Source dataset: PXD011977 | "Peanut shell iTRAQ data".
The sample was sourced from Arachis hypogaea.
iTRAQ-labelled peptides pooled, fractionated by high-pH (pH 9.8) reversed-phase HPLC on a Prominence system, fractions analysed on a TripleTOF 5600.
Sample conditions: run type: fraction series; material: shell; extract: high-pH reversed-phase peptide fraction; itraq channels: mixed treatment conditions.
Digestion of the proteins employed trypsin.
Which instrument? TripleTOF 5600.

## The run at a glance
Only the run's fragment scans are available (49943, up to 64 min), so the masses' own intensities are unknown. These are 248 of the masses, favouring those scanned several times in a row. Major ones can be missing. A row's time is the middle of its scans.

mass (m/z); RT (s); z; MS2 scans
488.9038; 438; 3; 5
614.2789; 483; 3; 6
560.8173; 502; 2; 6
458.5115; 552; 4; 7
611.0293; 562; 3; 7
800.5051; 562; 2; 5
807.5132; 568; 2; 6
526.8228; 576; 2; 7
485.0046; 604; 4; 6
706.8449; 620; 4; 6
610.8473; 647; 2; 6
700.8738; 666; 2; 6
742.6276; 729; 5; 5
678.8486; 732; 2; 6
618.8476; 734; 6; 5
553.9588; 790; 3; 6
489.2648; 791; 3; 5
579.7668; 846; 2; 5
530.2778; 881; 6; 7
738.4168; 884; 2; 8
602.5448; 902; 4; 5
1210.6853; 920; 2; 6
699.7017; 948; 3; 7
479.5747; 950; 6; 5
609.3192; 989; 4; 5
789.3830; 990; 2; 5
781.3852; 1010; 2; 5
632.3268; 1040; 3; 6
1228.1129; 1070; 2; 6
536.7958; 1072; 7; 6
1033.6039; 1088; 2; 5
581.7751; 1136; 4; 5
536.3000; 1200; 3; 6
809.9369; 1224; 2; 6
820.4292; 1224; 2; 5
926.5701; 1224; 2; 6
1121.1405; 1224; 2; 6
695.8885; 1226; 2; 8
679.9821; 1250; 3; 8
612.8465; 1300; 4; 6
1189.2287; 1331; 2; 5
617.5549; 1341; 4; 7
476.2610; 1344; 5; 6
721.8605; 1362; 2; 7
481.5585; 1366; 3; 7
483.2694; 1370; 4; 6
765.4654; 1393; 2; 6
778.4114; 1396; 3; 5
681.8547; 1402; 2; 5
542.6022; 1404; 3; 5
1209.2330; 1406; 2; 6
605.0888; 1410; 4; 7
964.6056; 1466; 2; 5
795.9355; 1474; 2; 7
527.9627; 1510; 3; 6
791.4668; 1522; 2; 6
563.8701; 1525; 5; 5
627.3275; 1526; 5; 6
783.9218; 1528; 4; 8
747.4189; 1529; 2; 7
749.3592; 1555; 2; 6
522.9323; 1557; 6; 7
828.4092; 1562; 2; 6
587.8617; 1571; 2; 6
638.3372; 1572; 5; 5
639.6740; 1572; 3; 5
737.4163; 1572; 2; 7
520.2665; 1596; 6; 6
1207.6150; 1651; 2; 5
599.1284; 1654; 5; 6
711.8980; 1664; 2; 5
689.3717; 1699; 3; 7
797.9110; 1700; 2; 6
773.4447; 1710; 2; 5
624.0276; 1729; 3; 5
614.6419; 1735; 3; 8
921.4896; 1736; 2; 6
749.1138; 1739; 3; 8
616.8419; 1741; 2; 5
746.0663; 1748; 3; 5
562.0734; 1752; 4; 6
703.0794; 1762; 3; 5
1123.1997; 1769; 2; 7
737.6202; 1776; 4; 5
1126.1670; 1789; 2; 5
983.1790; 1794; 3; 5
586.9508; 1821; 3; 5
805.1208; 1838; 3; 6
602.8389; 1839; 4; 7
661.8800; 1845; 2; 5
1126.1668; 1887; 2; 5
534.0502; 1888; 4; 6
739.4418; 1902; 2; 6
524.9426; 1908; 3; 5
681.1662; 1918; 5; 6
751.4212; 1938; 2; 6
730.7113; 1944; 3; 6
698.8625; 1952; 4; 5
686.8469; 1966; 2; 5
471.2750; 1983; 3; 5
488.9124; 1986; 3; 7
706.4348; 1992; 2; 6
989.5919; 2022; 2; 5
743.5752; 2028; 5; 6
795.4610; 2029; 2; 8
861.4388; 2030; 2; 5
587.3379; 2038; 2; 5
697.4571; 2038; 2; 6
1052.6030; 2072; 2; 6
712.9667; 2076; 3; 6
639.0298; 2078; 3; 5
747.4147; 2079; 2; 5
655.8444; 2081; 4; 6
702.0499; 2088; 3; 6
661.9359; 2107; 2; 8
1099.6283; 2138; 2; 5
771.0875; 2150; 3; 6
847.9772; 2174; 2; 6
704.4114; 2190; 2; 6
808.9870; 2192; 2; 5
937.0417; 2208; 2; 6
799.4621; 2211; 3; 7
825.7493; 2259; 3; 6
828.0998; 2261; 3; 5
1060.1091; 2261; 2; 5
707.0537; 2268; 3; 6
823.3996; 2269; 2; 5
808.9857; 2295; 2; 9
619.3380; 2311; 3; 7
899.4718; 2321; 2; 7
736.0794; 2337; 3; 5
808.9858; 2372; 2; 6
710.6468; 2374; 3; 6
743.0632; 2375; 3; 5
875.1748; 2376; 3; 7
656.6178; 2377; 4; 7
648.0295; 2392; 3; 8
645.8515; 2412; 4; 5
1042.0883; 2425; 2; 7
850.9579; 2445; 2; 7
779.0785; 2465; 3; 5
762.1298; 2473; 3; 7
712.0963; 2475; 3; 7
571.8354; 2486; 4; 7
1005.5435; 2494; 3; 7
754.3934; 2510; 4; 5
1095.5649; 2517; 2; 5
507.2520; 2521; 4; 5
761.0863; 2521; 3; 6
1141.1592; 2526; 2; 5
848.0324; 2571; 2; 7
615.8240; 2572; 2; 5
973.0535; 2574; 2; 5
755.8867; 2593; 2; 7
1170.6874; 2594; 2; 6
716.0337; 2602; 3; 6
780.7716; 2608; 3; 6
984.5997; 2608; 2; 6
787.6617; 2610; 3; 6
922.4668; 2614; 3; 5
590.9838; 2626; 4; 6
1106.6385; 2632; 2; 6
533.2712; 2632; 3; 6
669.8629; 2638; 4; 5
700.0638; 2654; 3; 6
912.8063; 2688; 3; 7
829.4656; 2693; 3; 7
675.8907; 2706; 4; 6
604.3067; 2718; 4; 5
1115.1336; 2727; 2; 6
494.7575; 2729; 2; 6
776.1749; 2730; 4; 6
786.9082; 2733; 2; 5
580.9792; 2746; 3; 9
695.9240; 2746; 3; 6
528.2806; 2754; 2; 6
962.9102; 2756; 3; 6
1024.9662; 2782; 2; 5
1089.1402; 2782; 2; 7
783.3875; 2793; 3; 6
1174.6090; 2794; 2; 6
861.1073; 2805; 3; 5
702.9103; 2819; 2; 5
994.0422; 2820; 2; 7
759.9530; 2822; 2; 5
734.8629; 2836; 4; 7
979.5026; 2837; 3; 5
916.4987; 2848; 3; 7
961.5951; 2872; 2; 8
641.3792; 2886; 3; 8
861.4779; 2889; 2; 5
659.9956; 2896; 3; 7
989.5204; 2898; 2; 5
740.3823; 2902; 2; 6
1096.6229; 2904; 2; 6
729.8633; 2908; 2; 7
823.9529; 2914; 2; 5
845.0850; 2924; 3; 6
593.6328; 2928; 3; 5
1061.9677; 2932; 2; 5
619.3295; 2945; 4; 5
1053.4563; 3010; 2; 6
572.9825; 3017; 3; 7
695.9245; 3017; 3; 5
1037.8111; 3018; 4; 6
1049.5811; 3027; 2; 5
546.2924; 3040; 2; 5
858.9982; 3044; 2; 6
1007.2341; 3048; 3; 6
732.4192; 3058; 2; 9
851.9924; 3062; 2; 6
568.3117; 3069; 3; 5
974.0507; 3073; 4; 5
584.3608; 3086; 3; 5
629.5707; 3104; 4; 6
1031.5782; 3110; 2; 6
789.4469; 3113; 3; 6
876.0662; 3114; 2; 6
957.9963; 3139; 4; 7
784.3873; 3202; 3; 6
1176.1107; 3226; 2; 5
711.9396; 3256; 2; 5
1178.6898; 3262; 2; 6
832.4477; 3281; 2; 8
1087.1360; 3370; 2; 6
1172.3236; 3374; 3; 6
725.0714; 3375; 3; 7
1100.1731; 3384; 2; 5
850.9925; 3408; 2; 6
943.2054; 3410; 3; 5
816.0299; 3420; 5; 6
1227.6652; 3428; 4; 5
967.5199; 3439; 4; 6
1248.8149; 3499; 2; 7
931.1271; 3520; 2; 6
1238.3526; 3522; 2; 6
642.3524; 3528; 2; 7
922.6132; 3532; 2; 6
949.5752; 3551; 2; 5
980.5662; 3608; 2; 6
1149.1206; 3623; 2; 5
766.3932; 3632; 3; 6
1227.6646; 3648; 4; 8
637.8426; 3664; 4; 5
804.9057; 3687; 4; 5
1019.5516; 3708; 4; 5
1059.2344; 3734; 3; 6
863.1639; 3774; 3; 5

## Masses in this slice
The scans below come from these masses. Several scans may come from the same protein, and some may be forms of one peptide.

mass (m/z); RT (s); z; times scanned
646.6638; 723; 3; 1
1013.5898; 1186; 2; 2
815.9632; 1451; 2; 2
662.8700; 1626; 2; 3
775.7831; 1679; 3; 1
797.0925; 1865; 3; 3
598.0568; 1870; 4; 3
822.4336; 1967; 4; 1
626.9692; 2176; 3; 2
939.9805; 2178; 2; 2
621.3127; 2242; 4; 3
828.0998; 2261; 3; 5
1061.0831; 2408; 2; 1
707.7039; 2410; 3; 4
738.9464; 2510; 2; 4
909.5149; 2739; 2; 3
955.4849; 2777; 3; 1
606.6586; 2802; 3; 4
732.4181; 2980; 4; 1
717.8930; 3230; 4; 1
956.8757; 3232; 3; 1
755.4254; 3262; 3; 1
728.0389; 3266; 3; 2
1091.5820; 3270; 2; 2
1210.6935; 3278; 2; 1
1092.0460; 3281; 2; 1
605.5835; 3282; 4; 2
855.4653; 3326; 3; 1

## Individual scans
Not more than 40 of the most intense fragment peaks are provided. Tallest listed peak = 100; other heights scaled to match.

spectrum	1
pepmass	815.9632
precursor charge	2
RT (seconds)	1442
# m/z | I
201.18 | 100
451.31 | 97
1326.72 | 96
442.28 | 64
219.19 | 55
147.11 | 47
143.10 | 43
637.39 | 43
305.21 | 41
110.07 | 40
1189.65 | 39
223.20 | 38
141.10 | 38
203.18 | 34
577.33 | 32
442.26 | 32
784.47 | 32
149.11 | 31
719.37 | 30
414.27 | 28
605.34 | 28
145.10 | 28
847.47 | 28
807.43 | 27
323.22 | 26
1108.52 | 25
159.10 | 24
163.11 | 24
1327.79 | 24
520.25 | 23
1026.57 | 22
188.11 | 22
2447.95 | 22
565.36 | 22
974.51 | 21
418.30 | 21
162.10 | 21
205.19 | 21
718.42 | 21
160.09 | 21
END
Ions assigned:
451.31: y1
637.39: y2
784.47: y3
1189.65: y6
442.28: b1
605.34: b2
718.42: b3
847.47: b4
577.33: a2
110.07: imm(H)
Proposed sequence: (itraq8)-HYIEFWK(itraq8)
Estimated confidence: confident, 98%

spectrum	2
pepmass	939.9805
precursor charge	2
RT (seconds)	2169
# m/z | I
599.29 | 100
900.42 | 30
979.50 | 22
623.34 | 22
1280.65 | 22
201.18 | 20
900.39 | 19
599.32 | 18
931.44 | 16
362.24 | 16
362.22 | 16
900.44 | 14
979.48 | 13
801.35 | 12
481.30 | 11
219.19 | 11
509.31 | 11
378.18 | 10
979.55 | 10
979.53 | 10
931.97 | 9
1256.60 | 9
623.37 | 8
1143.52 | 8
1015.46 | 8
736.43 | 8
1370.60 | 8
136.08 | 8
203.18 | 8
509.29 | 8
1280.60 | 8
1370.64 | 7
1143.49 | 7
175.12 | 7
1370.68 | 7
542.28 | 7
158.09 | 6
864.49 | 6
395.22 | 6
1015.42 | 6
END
Ions assigned:
542.28: y4
599.29: y5
801.35: y7
900.42: y8
1015.46: y9
1143.52: y10
1256.60: y11
1370.64: y12
362.24: b1
509.31: b2
623.34: b3
736.43: b4
864.49: b5
979.53: b6
1280.65: b9
158.09: y1-NH3
378.18: y3-NH3
931.44: precursor-NH3^2
136.08: imm(Y)
Proposed sequence: (itraq8)-GFNLQDVSDGFYGR
Estimated confidence: confident, 99%

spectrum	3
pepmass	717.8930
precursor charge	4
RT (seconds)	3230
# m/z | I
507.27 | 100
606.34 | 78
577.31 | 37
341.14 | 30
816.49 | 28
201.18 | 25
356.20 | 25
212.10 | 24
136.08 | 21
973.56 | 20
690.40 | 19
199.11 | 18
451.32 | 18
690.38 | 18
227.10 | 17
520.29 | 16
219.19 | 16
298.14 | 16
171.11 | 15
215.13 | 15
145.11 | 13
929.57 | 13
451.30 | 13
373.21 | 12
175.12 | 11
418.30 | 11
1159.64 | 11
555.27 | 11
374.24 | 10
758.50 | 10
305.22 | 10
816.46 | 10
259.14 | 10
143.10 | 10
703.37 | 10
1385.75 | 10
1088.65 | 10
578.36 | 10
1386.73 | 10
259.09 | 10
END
Ions assigned:
175.12: y1
373.21: y3
520.29: y4
577.31: y5
690.40: y6
1159.64: y11
1385.75: y13
507.27: b2
606.34: b3
816.49: b5
929.57: b6
259.14: y2-NH3
356.20: y3-NH3
171.11: int. GL
199.11: int. TP
212.10: int. PN
227.10: int. PE
298.14: int. PEA
305.22: whole tag
Proposed sequence: (itraq8)-SDVPIITPNELPEADGLLLGFPTR
Estimated confidence: fairly confident, 90%

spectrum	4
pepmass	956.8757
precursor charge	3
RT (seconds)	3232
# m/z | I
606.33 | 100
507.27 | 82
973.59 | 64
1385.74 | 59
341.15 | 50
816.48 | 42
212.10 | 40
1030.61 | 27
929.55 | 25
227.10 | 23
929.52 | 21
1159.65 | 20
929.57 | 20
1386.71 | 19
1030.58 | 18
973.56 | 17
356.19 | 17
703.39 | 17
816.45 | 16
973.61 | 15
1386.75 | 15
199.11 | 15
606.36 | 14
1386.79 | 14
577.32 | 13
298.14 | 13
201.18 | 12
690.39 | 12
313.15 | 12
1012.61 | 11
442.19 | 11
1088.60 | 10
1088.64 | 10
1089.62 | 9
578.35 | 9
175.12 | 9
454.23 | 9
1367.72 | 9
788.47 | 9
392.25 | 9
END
Same neutral mass as scan 3, in a different charge state and at about the same time. Shared peaks include scan 3's b3, b5, b6, y1, y5, y6, y11 and y13.
Ions assigned:
175.12: y1
577.32: y5
690.39: y6
973.59: y9
1088.60: y10
1159.65: y11
1385.74: y13
392.25: b1
507.27: b2
606.33: b3
703.39: b4
816.48: b5
929.55: b6
1030.61: b7
356.19: y3-NH3
1367.72: y13-H2O
1012.61: b7-H2O
578.35: a3
212.10: int. PN
227.10: int. PE
298.14: int. PEA
313.15: int. TPN
341.15: int. PNE
454.23: int. PNEL
1386.75: y13 13C
Proposed sequence: (itraq8)-SDVPIITPNELPEADGLLLGFPTR
Estimated confidence: confident, 99%

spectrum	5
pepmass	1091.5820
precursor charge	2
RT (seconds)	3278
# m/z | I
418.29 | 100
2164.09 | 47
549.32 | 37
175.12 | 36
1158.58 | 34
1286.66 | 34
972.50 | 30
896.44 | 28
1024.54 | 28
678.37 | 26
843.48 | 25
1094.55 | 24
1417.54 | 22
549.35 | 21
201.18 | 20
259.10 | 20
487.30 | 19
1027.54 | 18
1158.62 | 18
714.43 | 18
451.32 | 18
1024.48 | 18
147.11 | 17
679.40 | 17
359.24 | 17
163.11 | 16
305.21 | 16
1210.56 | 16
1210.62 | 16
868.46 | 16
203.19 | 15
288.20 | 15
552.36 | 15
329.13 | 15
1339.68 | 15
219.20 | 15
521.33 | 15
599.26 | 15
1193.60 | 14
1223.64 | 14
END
Ions assigned:
175.12: y1
288.20: y2
359.24: y3
487.30: y4
714.43: y6
843.48: y7
972.50: y8
1158.62: y10
1286.66: y11
418.29: b1
678.37: b3
896.44: b5
1210.62: b8
1339.68: b9
1193.60: b8-NH3
521.33: a2
868.46: a5
Proposed sequence: (itraq8)-LMESMQSVEEQVQALR
Estimated confidence: confident, 99%

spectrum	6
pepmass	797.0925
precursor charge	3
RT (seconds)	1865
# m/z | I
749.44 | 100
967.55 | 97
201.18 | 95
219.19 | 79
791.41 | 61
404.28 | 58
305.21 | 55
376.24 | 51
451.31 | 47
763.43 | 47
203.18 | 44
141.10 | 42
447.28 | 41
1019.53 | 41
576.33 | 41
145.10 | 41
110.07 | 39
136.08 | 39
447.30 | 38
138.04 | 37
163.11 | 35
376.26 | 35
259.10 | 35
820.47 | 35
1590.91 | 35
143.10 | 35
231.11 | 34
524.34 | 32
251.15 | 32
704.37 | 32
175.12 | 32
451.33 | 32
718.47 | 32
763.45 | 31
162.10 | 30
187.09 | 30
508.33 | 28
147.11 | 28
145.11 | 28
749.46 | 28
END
Ions assigned:
175.12: y1
524.34: y4
749.44: y6
820.47: y7
967.55: y8
376.24: b1
447.28: b2
576.33: b3
791.41: b5
1019.53: b7
763.43: a5
110.07: imm(H)
305.21: whole tag
Proposed sequence: (itraq8)-AAEQSLDQFQFAPQHLVR
Estimated confidence: confident, 99%

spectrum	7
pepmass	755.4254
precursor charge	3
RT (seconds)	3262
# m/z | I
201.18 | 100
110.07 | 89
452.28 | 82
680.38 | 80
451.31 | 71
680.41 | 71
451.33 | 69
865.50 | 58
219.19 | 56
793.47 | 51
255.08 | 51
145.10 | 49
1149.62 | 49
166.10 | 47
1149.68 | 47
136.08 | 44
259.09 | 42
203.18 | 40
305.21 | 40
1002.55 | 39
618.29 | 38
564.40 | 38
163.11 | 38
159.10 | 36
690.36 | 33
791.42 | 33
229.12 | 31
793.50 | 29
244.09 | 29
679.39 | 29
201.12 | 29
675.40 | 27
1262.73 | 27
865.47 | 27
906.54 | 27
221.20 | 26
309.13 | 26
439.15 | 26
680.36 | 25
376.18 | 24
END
Ions assigned:
451.33: y1
564.40: y2
865.50: y5
1002.55: y6
452.28: b1
793.47: b4
1262.73: b8
110.07: imm(H)
Proposed sequence: (itraq8)-FLDILQDLHGEDLK(itraq8)
Estimated confidence: fairly confident, 90%

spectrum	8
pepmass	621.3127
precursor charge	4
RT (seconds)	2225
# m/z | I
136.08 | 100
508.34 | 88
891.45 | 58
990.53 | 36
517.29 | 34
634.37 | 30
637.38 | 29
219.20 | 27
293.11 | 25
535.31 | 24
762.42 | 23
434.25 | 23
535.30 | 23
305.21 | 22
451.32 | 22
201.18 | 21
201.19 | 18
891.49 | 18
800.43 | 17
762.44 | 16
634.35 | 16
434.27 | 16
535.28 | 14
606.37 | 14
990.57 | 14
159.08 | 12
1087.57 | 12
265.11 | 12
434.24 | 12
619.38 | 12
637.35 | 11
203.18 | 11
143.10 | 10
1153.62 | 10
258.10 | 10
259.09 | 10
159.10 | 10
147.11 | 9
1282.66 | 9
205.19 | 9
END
Ions assigned:
451.32: y1
508.34: y2
637.38: y3
800.43: y4
1087.57: y7
434.25: b1
535.30: b2
634.37: b3
762.44: b4
990.53: b6
1153.62: b7
1282.66: b8
619.38: y3-H2O
535.28: y7-H2O^2
517.29: b2-H2O
606.37: a3
136.08: imm(Y)
Proposed sequence: (itraq8)-ETVQEVYELSAEYEGK(itraq8)
Estimated confidence: confident, 99%

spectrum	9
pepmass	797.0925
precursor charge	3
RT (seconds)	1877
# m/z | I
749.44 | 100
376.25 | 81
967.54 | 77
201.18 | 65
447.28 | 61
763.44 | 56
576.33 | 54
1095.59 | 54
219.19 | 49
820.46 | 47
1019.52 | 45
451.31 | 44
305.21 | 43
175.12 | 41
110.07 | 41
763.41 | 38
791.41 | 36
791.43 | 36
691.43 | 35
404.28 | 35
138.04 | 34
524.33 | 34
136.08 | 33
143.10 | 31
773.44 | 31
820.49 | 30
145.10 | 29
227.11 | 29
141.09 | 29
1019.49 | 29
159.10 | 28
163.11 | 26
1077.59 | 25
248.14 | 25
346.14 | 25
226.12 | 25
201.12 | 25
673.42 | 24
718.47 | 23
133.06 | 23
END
Same precursor as scan 6 and at about the same time. The peaks in common include scan 6's b3, b5, b7, y1, y4, y6, y7 and y8.
Ions assigned:
175.12: y1
524.33: y4
749.44: y6
820.49: y7
967.54: y8
1095.59: y9
376.25: b1
447.28: b2
576.33: b3
791.41: b5
1019.52: b7
110.07: imm(H)
305.21: whole tag
Proposed sequence: (itraq8)-AAEQSLDQFQFAPQHLVR
Estimated confidence: confident, 99%

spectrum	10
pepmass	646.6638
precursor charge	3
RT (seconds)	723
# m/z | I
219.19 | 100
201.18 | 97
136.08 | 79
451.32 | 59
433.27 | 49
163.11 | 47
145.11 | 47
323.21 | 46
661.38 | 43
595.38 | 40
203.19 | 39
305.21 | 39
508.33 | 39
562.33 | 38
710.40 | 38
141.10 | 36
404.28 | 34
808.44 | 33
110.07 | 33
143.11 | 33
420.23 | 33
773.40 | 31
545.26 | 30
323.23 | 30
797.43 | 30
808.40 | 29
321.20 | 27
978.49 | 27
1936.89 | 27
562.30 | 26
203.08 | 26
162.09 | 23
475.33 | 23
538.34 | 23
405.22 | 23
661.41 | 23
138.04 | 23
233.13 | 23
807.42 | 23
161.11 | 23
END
Ions assigned:
451.32: y1
508.33: y2
595.38: y3
710.40: y4
797.43: y5
433.27: b1
562.30: b2
661.38: b3
136.08: imm(Y)
305.21: whole tag
Proposed sequence: (itraq8)-QEVM(ox)IGYSDSGK(itraq8)
Estimated confidence: confident, 99%

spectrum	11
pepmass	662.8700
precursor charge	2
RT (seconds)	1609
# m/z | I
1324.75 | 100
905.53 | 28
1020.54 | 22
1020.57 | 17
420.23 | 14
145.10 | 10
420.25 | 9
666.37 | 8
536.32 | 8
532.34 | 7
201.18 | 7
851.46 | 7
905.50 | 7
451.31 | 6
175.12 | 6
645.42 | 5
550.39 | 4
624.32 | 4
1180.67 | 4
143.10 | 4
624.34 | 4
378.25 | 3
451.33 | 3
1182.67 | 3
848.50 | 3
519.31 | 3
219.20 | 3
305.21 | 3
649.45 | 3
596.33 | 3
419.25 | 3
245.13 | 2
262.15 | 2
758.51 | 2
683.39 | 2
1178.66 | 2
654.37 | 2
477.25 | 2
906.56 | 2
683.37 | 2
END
Ions assigned:
175.12: y1
262.15: y2
624.34: b3
851.46: b5
654.37: precursor-NH3^2
1324.75: precursor
305.21: whole tag
Proposed sequence: (itraq8)-MTSLNLVSR
Estimated confidence: fairly confident, 90%

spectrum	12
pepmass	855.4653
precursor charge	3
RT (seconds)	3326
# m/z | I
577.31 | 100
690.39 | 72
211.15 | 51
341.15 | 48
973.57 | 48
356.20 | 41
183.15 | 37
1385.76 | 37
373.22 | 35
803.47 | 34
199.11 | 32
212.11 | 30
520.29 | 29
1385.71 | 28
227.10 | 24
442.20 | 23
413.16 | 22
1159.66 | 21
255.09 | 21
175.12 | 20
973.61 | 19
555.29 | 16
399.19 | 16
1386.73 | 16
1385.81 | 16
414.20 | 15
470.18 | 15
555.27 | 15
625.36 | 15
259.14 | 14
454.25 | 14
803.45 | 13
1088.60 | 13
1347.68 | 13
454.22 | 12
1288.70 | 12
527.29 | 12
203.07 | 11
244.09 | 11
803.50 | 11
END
Against scan 3, this peptide measures about 304.17 Da lighter. The peaks in common include that scan's y3, y4, y5, y6, y11 and y13.
Ions assigned:
373.22: y3
520.29: y4
577.31: y5
690.39: y6
803.47: y7
973.57: y9
1088.60: y10
1159.66: y11
1288.70: y12
1385.76: y13
203.07: b2
399.19: b4
625.36: b6
259.14: y2-NH3
356.20: y3-NH3
199.11: int. TP
211.15: int. PI
227.10: int. PE
244.09: int. NE
341.15: int. PNE
Proposed sequence: SDVPIITPNELPEADGLLLGFPTR
Estimated confidence: confident, 99%

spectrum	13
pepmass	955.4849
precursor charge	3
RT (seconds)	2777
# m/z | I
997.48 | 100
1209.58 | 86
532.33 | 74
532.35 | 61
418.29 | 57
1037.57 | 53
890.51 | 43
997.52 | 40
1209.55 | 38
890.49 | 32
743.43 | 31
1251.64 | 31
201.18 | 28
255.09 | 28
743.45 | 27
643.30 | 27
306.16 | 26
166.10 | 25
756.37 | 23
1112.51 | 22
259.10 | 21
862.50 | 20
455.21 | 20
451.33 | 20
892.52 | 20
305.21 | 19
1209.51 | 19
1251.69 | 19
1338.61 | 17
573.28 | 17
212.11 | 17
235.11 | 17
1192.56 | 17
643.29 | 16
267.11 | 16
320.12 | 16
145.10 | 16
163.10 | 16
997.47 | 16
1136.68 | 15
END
Ions assigned:
306.16: y2
643.30: y5
997.48: y9
1112.51: y10
1209.58: y11
1338.61: y12
418.29: b1
532.33: b2
743.43: b4
890.51: b5
1037.57: b6
1251.69: b8
1192.56: y11-NH3
212.11: int. NP
320.12: int. DFG
305.21: whole tag
Proposed sequence: (itraq8)-INPNFFVDFGAEPDGPSLAHEMR
Estimated confidence: confident, 99%

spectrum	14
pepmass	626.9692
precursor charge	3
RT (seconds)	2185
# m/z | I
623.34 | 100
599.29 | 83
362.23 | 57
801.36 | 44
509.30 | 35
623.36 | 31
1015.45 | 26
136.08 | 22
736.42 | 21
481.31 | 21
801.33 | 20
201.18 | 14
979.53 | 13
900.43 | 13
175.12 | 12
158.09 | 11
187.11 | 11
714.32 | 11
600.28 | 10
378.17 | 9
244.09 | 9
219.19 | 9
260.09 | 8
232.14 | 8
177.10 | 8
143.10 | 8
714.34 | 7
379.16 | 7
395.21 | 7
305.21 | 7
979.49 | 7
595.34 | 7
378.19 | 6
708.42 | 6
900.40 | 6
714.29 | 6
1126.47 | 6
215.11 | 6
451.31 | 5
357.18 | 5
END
The same neutral mass as scan 2, at another charge and at about the same time. The peaks in common include scan 2's b2, b3, b4, b6, y5, y7, y8 and y9.
Ions assigned:
175.12: y1
232.14: y2
395.21: y3
599.29: y5
714.32: y6
801.36: y7
900.43: y8
1015.45: y9
362.23: b1
509.30: b2
623.34: b3
736.42: b4
979.53: b6
158.09: y1-NH3
215.11: y2-NH3
378.17: y3-NH3
1126.47: y10-NH3
481.31: a2
595.34: a3
187.11: int. VS
244.09: int. QD
357.18: int. LQD
136.08: imm(Y)
Proposed sequence: (itraq8)-GFNLQDVSDGFYGR
Estimated confidence: confident, 99%

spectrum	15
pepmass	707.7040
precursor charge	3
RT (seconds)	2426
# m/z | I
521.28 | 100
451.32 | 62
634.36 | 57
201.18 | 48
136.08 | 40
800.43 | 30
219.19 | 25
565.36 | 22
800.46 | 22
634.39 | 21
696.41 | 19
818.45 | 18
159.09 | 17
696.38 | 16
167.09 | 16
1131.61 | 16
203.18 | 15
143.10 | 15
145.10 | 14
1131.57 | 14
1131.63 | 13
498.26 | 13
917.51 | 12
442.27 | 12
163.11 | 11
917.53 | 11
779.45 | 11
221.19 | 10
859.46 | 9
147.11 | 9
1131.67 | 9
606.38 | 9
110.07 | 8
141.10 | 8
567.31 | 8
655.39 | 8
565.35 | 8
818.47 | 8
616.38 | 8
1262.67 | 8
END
Ions assigned:
451.32: y1
565.36: y2
696.41: y3
859.46: y4
521.28: b2
634.36: b3
818.45: b5
917.53: b6
1131.61: b8
1262.67: b9
800.46: b5-H2O
606.38: a3
136.08: imm(Y)
Proposed sequence: (itraq8)-TDLPSVVDMYMNK(itraq8)
Estimated confidence: confident, 99%

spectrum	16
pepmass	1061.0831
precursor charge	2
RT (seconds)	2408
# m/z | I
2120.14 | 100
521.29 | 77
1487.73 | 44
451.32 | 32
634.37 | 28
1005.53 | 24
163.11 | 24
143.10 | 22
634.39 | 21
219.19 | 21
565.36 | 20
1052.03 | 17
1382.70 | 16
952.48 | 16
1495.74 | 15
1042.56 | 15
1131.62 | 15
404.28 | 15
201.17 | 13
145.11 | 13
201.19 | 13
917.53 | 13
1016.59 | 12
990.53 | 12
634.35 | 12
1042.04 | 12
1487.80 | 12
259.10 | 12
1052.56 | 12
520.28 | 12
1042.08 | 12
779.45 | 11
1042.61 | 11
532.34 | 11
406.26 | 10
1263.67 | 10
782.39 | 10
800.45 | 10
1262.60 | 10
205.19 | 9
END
Same neutral mass as scan 15, at another charge and at about the same time. Shared peaks include scan 15's b2, b3, b6, b8, y1 and y2.
Ions assigned:
451.32: y1
565.36: y2
1487.73: y10
406.26: b1
521.29: b2
634.37: b3
917.53: b6
1016.59: b7
1131.62: b8
800.45: b5-H2O
1052.56: precursor-NH3^2
Proposed sequence: (itraq8)-TDLPSVVDMYMNK(itraq8)
Estimated confidence: confident, 99%

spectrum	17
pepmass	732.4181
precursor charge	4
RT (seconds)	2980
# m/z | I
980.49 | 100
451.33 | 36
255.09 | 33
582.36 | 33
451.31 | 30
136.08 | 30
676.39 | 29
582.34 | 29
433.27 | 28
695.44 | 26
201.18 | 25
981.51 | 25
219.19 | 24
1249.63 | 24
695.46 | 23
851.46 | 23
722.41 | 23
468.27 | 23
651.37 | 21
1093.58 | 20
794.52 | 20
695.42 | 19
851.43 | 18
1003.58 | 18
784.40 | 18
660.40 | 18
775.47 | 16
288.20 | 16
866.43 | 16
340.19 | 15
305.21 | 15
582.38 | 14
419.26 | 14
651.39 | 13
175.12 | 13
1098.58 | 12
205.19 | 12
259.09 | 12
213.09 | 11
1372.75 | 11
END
Ions assigned:
1372.75: y10
676.39: b4
775.47: b5
1003.58: b7
305.21: whole tag
Proposed sequence: (itraq8)-SLGNVIDPIEVIN(deam)GISLEGLHK(itraq8)
Estimated confidence: doubtful, 25%
Runners-up: (itraq8)-SLGNVIDPIEVINGISLEGLHK(itraq8) isolated at M+1, doubtful, 5%

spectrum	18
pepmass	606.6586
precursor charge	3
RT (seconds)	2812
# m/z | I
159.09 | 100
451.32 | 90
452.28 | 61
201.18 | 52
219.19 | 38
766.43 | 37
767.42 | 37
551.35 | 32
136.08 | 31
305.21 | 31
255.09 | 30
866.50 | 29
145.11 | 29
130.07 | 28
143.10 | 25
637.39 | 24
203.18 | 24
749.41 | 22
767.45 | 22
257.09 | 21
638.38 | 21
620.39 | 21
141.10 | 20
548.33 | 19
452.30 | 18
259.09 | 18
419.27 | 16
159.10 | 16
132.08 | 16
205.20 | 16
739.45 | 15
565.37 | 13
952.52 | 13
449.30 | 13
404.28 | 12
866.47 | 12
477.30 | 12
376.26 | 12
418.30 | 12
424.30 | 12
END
Ions assigned:
451.32: y1
637.39: y2
766.43: y3
952.52: y4
452.28: b1
551.35: b2
638.38: b3
767.42: b4
866.50: b5
749.41: b4-H2O
159.09: imm(W)
Proposed sequence: (itraq8)-FVSEVWEWK(itraq8)
Estimated confidence: confident, 99%

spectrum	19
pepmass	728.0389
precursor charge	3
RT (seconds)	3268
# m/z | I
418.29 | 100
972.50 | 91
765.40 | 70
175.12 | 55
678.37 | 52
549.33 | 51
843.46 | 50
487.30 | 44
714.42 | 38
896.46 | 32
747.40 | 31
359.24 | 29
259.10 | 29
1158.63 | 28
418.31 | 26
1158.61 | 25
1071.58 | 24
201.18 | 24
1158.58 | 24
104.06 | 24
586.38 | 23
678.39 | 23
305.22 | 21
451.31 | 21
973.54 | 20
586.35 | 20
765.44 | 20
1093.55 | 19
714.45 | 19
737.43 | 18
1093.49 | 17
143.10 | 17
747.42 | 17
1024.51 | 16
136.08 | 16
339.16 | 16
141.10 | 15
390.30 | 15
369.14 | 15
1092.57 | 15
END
The same neutral mass as scan 5, in a different charge state and at about the same time. The peaks in common include that scan's b3, y1, y3, y4, y6, y7, y8 and y10.
Ions assigned:
175.12: y1
359.24: y3
487.30: y4
586.38: y5
714.42: y6
843.46: y7
972.50: y8
1071.58: y9
1158.61: y10
418.29: b1
549.33: b2
678.37: b3
896.46: b5
1024.51: b6
747.40: b4-H2O
1093.55: b7-H2O
390.30: a1
Proposed sequence: (itraq8)-LMESMQSVEEQVQALR
Estimated confidence: confident, 99%

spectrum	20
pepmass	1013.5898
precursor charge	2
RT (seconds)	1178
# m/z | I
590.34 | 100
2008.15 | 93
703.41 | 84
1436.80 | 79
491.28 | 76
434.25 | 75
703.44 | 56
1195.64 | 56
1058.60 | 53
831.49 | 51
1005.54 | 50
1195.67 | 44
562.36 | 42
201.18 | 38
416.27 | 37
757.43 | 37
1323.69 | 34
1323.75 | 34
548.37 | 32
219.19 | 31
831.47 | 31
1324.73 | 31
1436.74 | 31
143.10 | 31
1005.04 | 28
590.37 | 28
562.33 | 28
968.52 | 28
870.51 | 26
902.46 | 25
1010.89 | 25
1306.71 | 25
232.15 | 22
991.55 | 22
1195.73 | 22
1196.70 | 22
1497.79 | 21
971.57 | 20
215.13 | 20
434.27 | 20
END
Ions assigned:
416.27: y4
757.43: y7
870.51: y8
971.57: y9
1058.60: y10
1195.67: y11
1436.80: y13
434.25: b1
491.28: b2
590.34: b3
703.44: b4
831.49: b5
1497.79: b11
1306.71: y12-NH3
562.36: a3
1005.04: precursor-NH3^2
1005.54: precursor-NH3^2 13C
Proposed sequence: (itraq8)-EGVIQHSTINNLAIGR
Estimated confidence: confident, 99%

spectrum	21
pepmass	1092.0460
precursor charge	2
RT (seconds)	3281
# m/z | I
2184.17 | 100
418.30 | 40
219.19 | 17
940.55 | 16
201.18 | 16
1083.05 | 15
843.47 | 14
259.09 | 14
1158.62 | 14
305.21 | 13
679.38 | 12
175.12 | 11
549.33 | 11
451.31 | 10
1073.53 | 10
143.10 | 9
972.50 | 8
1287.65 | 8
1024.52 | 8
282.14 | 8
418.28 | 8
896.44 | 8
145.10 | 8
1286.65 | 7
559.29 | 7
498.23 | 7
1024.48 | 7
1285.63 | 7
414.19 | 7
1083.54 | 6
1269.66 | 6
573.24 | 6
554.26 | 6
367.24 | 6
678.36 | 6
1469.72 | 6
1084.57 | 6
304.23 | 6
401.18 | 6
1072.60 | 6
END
Ions assigned:
175.12: y1
843.47: y7
972.50: y8
1158.62: y10
1286.65: y11
418.30: b1
549.33: b2
896.44: b5
1024.52: b6
1269.66: y11-NH3
1083.05: precursor-NH3^2
1287.65: y11 13C
Proposed sequence: (itraq8)-LMESMQSVEEQVQALR isolated at M+1
Estimated confidence: leaning, 70%
Runners-up: (itraq8)-LMESMQ(deam)SVEEQVQALR, doubtful, 15%

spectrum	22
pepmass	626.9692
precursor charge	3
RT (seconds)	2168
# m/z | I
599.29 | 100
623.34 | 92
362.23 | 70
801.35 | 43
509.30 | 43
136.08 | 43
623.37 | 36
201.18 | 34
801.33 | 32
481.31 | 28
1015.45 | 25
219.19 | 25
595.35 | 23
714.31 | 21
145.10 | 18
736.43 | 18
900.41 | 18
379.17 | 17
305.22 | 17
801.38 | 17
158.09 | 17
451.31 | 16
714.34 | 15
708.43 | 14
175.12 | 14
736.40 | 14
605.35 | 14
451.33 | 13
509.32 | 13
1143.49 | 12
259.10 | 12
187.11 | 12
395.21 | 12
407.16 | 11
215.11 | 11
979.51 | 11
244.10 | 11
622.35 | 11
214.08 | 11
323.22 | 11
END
Same precursor as scan 14 and at about the same time. Recurring here: that scan's b4, b6, y1, y3, y5, y6, y7 and y9.
Ions assigned:
175.12: y1
395.21: y3
599.29: y5
714.31: y6
801.35: y7
900.41: y8
1015.45: y9
1143.49: y10
362.23: b1
509.30: b2
623.34: b3
736.43: b4
979.51: b6
158.09: y1-NH3
215.11: y2-NH3
481.31: a2
595.35: a3
708.43: a4
187.11: int. VS
136.08: imm(Y)
Proposed sequence: (itraq8)-GFNLQDVSDGFYGR
Estimated confidence: confident, 99%

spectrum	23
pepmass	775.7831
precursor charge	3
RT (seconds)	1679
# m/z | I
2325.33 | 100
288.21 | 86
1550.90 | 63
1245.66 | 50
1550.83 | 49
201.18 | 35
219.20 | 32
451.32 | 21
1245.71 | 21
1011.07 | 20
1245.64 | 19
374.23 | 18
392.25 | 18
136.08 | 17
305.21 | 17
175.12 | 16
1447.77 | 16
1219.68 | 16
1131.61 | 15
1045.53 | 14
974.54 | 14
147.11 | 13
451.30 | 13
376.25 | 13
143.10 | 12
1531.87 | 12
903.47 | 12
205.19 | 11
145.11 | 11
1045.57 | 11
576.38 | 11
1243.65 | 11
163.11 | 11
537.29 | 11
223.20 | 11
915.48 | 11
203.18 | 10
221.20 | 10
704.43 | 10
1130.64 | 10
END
Ions assigned:
451.32: y1
376.25: b1
704.43: b4
1219.68: b8
305.21: whole tag
Proposed sequence: (itraq8)-ATLNRFPDIDSVQLK(itraq8)
Estimated confidence: fairly confident, 90%

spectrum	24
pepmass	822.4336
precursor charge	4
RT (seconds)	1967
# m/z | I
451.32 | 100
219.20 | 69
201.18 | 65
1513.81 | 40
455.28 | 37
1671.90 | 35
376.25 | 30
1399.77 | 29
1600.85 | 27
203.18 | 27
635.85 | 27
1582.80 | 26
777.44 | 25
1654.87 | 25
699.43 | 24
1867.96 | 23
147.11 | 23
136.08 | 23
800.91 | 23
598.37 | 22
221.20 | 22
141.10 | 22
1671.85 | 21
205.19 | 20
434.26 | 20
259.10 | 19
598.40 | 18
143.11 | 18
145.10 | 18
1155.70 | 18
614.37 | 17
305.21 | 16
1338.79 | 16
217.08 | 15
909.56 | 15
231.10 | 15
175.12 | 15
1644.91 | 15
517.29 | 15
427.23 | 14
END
Ions assigned:
451.32: y1
598.40: y2
699.43: y3
909.56: b3
455.28: b3^2
1155.70: b5
635.85: b6^2
1399.77: b7
1513.81: b8
1600.85: b9
800.91: b9^2
1671.90: b10
1654.87: b10-NH3
1867.96: b12-H2O
217.08: int. ES
231.10: int. TE
Proposed sequence: (itraq8)-K(itraq8)GDFVDENSAITESDLEETFK(itraq8)
Estimated confidence: confident, 99%

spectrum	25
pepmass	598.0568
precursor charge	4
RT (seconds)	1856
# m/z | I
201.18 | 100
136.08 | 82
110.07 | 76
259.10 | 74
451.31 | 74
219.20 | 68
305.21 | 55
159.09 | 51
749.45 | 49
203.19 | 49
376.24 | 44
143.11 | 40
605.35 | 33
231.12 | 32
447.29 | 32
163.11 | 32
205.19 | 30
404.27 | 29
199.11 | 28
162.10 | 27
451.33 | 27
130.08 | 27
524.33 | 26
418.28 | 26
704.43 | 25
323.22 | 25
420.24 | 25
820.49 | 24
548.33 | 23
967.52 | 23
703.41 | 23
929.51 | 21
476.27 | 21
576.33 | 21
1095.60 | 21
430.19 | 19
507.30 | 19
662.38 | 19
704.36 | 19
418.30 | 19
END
Same neutral mass as scan 6, at another charge and at about the same time. Shared peaks include that scan's b1, b2, b3, y4, y6 and y7.
Ions assigned:
524.33: y4
749.45: y6
820.49: y7
1095.60: y9
376.24: b1
447.29: b2
576.33: b3
507.30: y4-NH3
548.33: a3
110.07: imm(H)
Proposed sequence: (itraq8)-AAEQSLDQFQFAPQHLVR
Estimated confidence: fairly confident, 90%

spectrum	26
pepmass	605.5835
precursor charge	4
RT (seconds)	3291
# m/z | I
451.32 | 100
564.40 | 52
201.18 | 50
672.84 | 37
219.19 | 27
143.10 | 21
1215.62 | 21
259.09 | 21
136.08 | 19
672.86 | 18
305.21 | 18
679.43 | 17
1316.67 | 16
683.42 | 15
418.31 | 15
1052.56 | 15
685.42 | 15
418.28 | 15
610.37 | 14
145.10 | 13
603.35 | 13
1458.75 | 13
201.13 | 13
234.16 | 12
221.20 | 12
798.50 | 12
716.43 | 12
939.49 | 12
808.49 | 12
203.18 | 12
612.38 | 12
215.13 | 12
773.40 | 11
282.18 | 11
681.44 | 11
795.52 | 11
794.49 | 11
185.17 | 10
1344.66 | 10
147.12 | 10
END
Ions assigned:
451.32: y1
564.40: y2
939.49: b5
1052.56: b6
1215.62: b7
1344.66: b8
672.84: b8^2
1316.67: a8
136.08: imm(Y)
305.21: whole tag
Proposed sequence: (itraq8)-SDREFLYEILGEVIK(itraq8)
Estimated confidence: fairly confident, 90%

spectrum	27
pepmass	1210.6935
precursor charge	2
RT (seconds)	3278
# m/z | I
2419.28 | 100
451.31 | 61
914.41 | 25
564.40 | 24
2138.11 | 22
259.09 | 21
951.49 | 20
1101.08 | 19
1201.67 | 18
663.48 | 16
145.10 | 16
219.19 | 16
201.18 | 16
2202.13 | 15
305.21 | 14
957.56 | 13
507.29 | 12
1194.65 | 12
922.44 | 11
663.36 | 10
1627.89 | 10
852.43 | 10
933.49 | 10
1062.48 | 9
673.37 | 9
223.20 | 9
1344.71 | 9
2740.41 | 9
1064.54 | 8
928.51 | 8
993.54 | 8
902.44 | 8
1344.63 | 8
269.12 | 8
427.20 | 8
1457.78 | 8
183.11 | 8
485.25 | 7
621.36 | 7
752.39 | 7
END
Ions assigned:
451.31: y1
564.40: y2
663.48: y3
663.36: b3
1344.71: b8
1457.78: b9
1627.89: b11
928.51: b13^2
922.44: b5-NH3
1201.67: precursor-NH3^2
Proposed sequence: (itraq8)-SDREFLYEILGEVIK(itraq8) isolated at M+1
Estimated confidence: leaning, 65%

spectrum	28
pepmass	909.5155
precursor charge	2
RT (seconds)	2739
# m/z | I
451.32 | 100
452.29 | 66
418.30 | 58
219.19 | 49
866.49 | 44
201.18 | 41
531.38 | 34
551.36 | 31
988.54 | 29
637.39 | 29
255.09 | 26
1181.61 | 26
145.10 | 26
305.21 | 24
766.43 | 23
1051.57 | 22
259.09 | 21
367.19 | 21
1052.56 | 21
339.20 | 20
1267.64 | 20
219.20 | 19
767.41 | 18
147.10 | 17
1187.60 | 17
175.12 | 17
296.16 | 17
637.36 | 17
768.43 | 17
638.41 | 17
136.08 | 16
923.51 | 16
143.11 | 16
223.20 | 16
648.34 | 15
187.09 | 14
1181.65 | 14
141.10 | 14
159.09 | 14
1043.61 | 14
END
The same neutral mass as scan 18, at another charge. The peaks in common include that scan's b1, b2, b4, b5, y1, y2 and y3.
Ions assigned:
451.32: y1
637.39: y2
766.43: y3
1051.57: y5
1267.64: y7
452.29: b1
551.36: b2
767.41: b4
866.49: b5
1052.56: b6
1181.61: b7
159.09: imm(W)
305.21: whole tag
Proposed sequence: (itraq8)-FVSEVWEWK(itraq8)
Estimated confidence: confident, 99%

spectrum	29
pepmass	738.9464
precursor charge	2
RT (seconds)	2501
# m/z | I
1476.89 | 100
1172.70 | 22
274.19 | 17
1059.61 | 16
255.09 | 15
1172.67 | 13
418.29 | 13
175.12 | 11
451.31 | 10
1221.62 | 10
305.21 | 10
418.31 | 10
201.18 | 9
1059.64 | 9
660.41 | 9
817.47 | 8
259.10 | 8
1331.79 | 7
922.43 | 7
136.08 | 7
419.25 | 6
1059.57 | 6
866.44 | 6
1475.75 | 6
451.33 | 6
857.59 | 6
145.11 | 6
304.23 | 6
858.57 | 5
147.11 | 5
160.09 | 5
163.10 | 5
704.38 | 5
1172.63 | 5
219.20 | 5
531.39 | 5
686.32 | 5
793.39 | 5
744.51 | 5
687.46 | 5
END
Ions assigned:
175.12: y1
274.19: y2
704.38: y6
817.47: y7
1059.61: y9
418.29: b1
531.39: b2
1476.89: precursor
305.21: whole tag
Proposed sequence: (itraq8)-LLELSITEVR
Estimated confidence: confident, 99%

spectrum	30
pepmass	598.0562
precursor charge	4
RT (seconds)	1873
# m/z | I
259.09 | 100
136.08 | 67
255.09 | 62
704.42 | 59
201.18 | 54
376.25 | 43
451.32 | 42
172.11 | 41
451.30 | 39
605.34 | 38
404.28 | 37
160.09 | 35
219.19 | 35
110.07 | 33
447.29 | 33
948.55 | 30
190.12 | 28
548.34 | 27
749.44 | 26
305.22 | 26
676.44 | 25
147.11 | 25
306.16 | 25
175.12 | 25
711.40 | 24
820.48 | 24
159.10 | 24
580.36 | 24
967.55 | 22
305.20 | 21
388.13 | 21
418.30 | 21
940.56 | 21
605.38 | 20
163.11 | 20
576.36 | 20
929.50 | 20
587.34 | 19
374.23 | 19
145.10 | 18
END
Same precursor as scan 25 and at about the same time. Recurring here: that scan's b1, b2, y6 and y7.
Ions assigned:
175.12: y1
749.44: y6
820.48: y7
967.55: y8
376.25: b1
447.29: b2
548.34: a3
110.07: imm(H)
Proposed sequence: (itraq8)-AAEQSLDQFQFAPQHLVR
Estimated confidence: fairly confident, 90%

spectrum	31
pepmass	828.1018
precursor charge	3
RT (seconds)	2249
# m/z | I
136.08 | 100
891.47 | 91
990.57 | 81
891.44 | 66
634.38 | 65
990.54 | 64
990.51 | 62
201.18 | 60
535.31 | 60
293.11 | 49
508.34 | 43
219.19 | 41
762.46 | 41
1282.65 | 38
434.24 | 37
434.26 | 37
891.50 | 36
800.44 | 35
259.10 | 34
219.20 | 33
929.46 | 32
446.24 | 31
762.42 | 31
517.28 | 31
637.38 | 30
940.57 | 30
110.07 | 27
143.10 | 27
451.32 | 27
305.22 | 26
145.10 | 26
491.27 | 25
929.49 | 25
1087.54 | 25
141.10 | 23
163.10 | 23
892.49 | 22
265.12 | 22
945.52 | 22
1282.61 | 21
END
Same neutral mass as scan 8, in a different charge state and at about the same time. Shared peaks include that scan's b3, b4, b6, b8, y1, y2, y3 and y4.
Ions assigned:
451.32: y1
508.34: y2
637.38: y3
800.44: y4
929.49: y5
1087.54: y7
434.26: b1
535.31: b2
634.38: b3
762.42: b4
891.47: b5
990.54: b6
1282.65: b8
293.11: int. YE
136.08: imm(Y)
Proposed sequence: (itraq8)-ETVQEVYELSAEYEGK(itraq8)
Estimated confidence: confident, 99%

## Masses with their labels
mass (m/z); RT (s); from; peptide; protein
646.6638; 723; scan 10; (itraq8)-QEVM(ox)IGYSDSGK(itraq8); phosphoenolpyruvate carboxylase (A0A445DYI0)
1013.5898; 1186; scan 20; (itraq8)-EGVIQHSTINNLAIGR; thioredoxin-dependent peroxiredoxin (A0A445E7Y2)
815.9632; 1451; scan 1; (itraq8)-HYIEFWK(itraq8); phosphoenolpyruvate carboxylase (A0A445DYI0)
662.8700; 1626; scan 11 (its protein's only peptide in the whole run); (itraq8)-MTSLNLVSR; Geranylgeranyl pyrophosphate synthase (A0A444WSC9) (rests on one peptide)
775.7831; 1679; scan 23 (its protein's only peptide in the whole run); (itraq8)-ATLNRFPDIDSVQLK(itraq8); Uricase (A0A445EB85) (rests on one peptide)
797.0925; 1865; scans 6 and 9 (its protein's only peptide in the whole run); (itraq8)-AAEQSLDQFQFAPQHLVR; Importin N-terminal domain-containing protein (A0A445DAJ0) (rests on one peptide)
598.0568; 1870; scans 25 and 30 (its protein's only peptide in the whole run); (itraq8)-AAEQSLDQFQFAPQHLVR; Importin N-terminal domain-containing protein (A0A445DAJ0) (rests on one peptide)
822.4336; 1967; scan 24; (itraq8)-K(itraq8)GDFVDENSAITESDLEETFK(itraq8); a variant or close relative of phosphoenolpyruvate carboxylase (A0A445DYI0)
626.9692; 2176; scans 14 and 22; (itraq8)-GFNLQDVSDGFYGR; Selenium-binding protein (A0A445AAR7)
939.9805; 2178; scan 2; (itraq8)-GFNLQDVSDGFYGR; Selenium-binding protein (A0A445AAR7)
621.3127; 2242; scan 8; (itraq8)-ETVQEVYELSAEYEGK(itraq8); phosphoenolpyruvate carboxylase (A0A445DYI0)
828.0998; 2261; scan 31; (itraq8)-ETVQEVYELSAEYEGK(itraq8); phosphoenolpyruvate carboxylase (A0A445DYI0)
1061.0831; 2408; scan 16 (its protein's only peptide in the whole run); (itraq8)-TDLPSVVDMYMNK(itraq8); Alcohol dehydrogenase 1 (A0A445AIW1) (rests on one peptide)
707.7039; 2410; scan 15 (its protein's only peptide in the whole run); (itraq8)-TDLPSVVDMYMNK(itraq8); Alcohol dehydrogenase 1 (A0A445AIW1) (rests on one peptide)
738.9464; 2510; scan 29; (itraq8)-LLELSITEVR; Acyl-CoA-binding domain-containing protein (A0A444XRI9)
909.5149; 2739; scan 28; (itraq8)-FVSEVWEWK(itraq8); Valine--tRNA ligase, mitochondrial (A0A445B1V1)
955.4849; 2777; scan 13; (itraq8)-INPNFFVDFGAEPDGPSLAHEMR; Selenium-binding protein (A0A445AAR7)
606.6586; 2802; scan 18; (itraq8)-FVSEVWEWK(itraq8); Valine--tRNA ligase, mitochondrial (A0A445B1V1)
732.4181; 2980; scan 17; (itraq8)-SLGNVIDPIEVIN(deam)GISLEGLHK(itraq8) (only a guess); Valine--tRNA ligase, mitochondrial (A0A445B1V1), if the peptide is right
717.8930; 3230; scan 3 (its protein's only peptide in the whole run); (itraq8)-SDVPIITPNELPEADGLLLGFPTR; NAD(P)H dehydrogenase (quinone) (A0A445DRP4) (rests on one peptide)
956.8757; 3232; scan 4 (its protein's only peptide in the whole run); (itraq8)-SDVPIITPNELPEADGLLLGFPTR; NAD(P)H dehydrogenase (quinone) (A0A445DRP4) (rests on one peptide)
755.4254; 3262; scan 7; (itraq8)-FLDILQDLHGEDLK(itraq8); phosphoenolpyruvate carboxylase (A0A445DYI0)
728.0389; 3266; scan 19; (itraq8)-LMESMQSVEEQVQALR; Acyl-CoA-binding domain-containing protein (A0A444XRI9)
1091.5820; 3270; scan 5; (itraq8)-LMESMQSVEEQVQALR; Acyl-CoA-binding domain-containing protein (A0A444XRI9)
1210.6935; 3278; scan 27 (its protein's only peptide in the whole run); (itraq8)-SDREFLYEILGEVIK(itraq8) isolated at M+1 (uncertain); 2-isopropylmalate synthase (A0A444XTV0), if the peptide is right (rests on one peptide)
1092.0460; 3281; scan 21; (itraq8)-LMESMQSVEEQVQALR isolated at M+1 (uncertain); Acyl-CoA-binding domain-containing protein (A0A444XRI9)
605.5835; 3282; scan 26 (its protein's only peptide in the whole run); (itraq8)-SDREFLYEILGEVIK(itraq8); 2-isopropylmalate synthase (A0A444XTV0) (rests on one peptide)
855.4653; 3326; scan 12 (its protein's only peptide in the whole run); SDVPIITPNELPEADGLLLGFPTR; NAD(P)H dehydrogenase (quinone) (A0A445DRP4) (rests on one peptide)

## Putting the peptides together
- Scans 1, 7, 8, 10, 24 and 31: 5 peptides of phosphoenolpyruvate carboxylase (Ahy_A03g014768, A0A445DYI0) or of its close relatives.
- Scans 2, 13, 14 and 22: 2 peptides of Selenium-binding protein (Ahy_B03g068764, A0A445AAR7). These scans cover residues 234-247 and 460-482 of its 494 residues.
- Scans 5, 19, 21 and 29: 2 peptides of Acyl-CoA-binding domain-containing protein (Ahy_B09g098559, A0A444XRI9). These scans cover residues 398-407 and 458-473 of its 506 residues.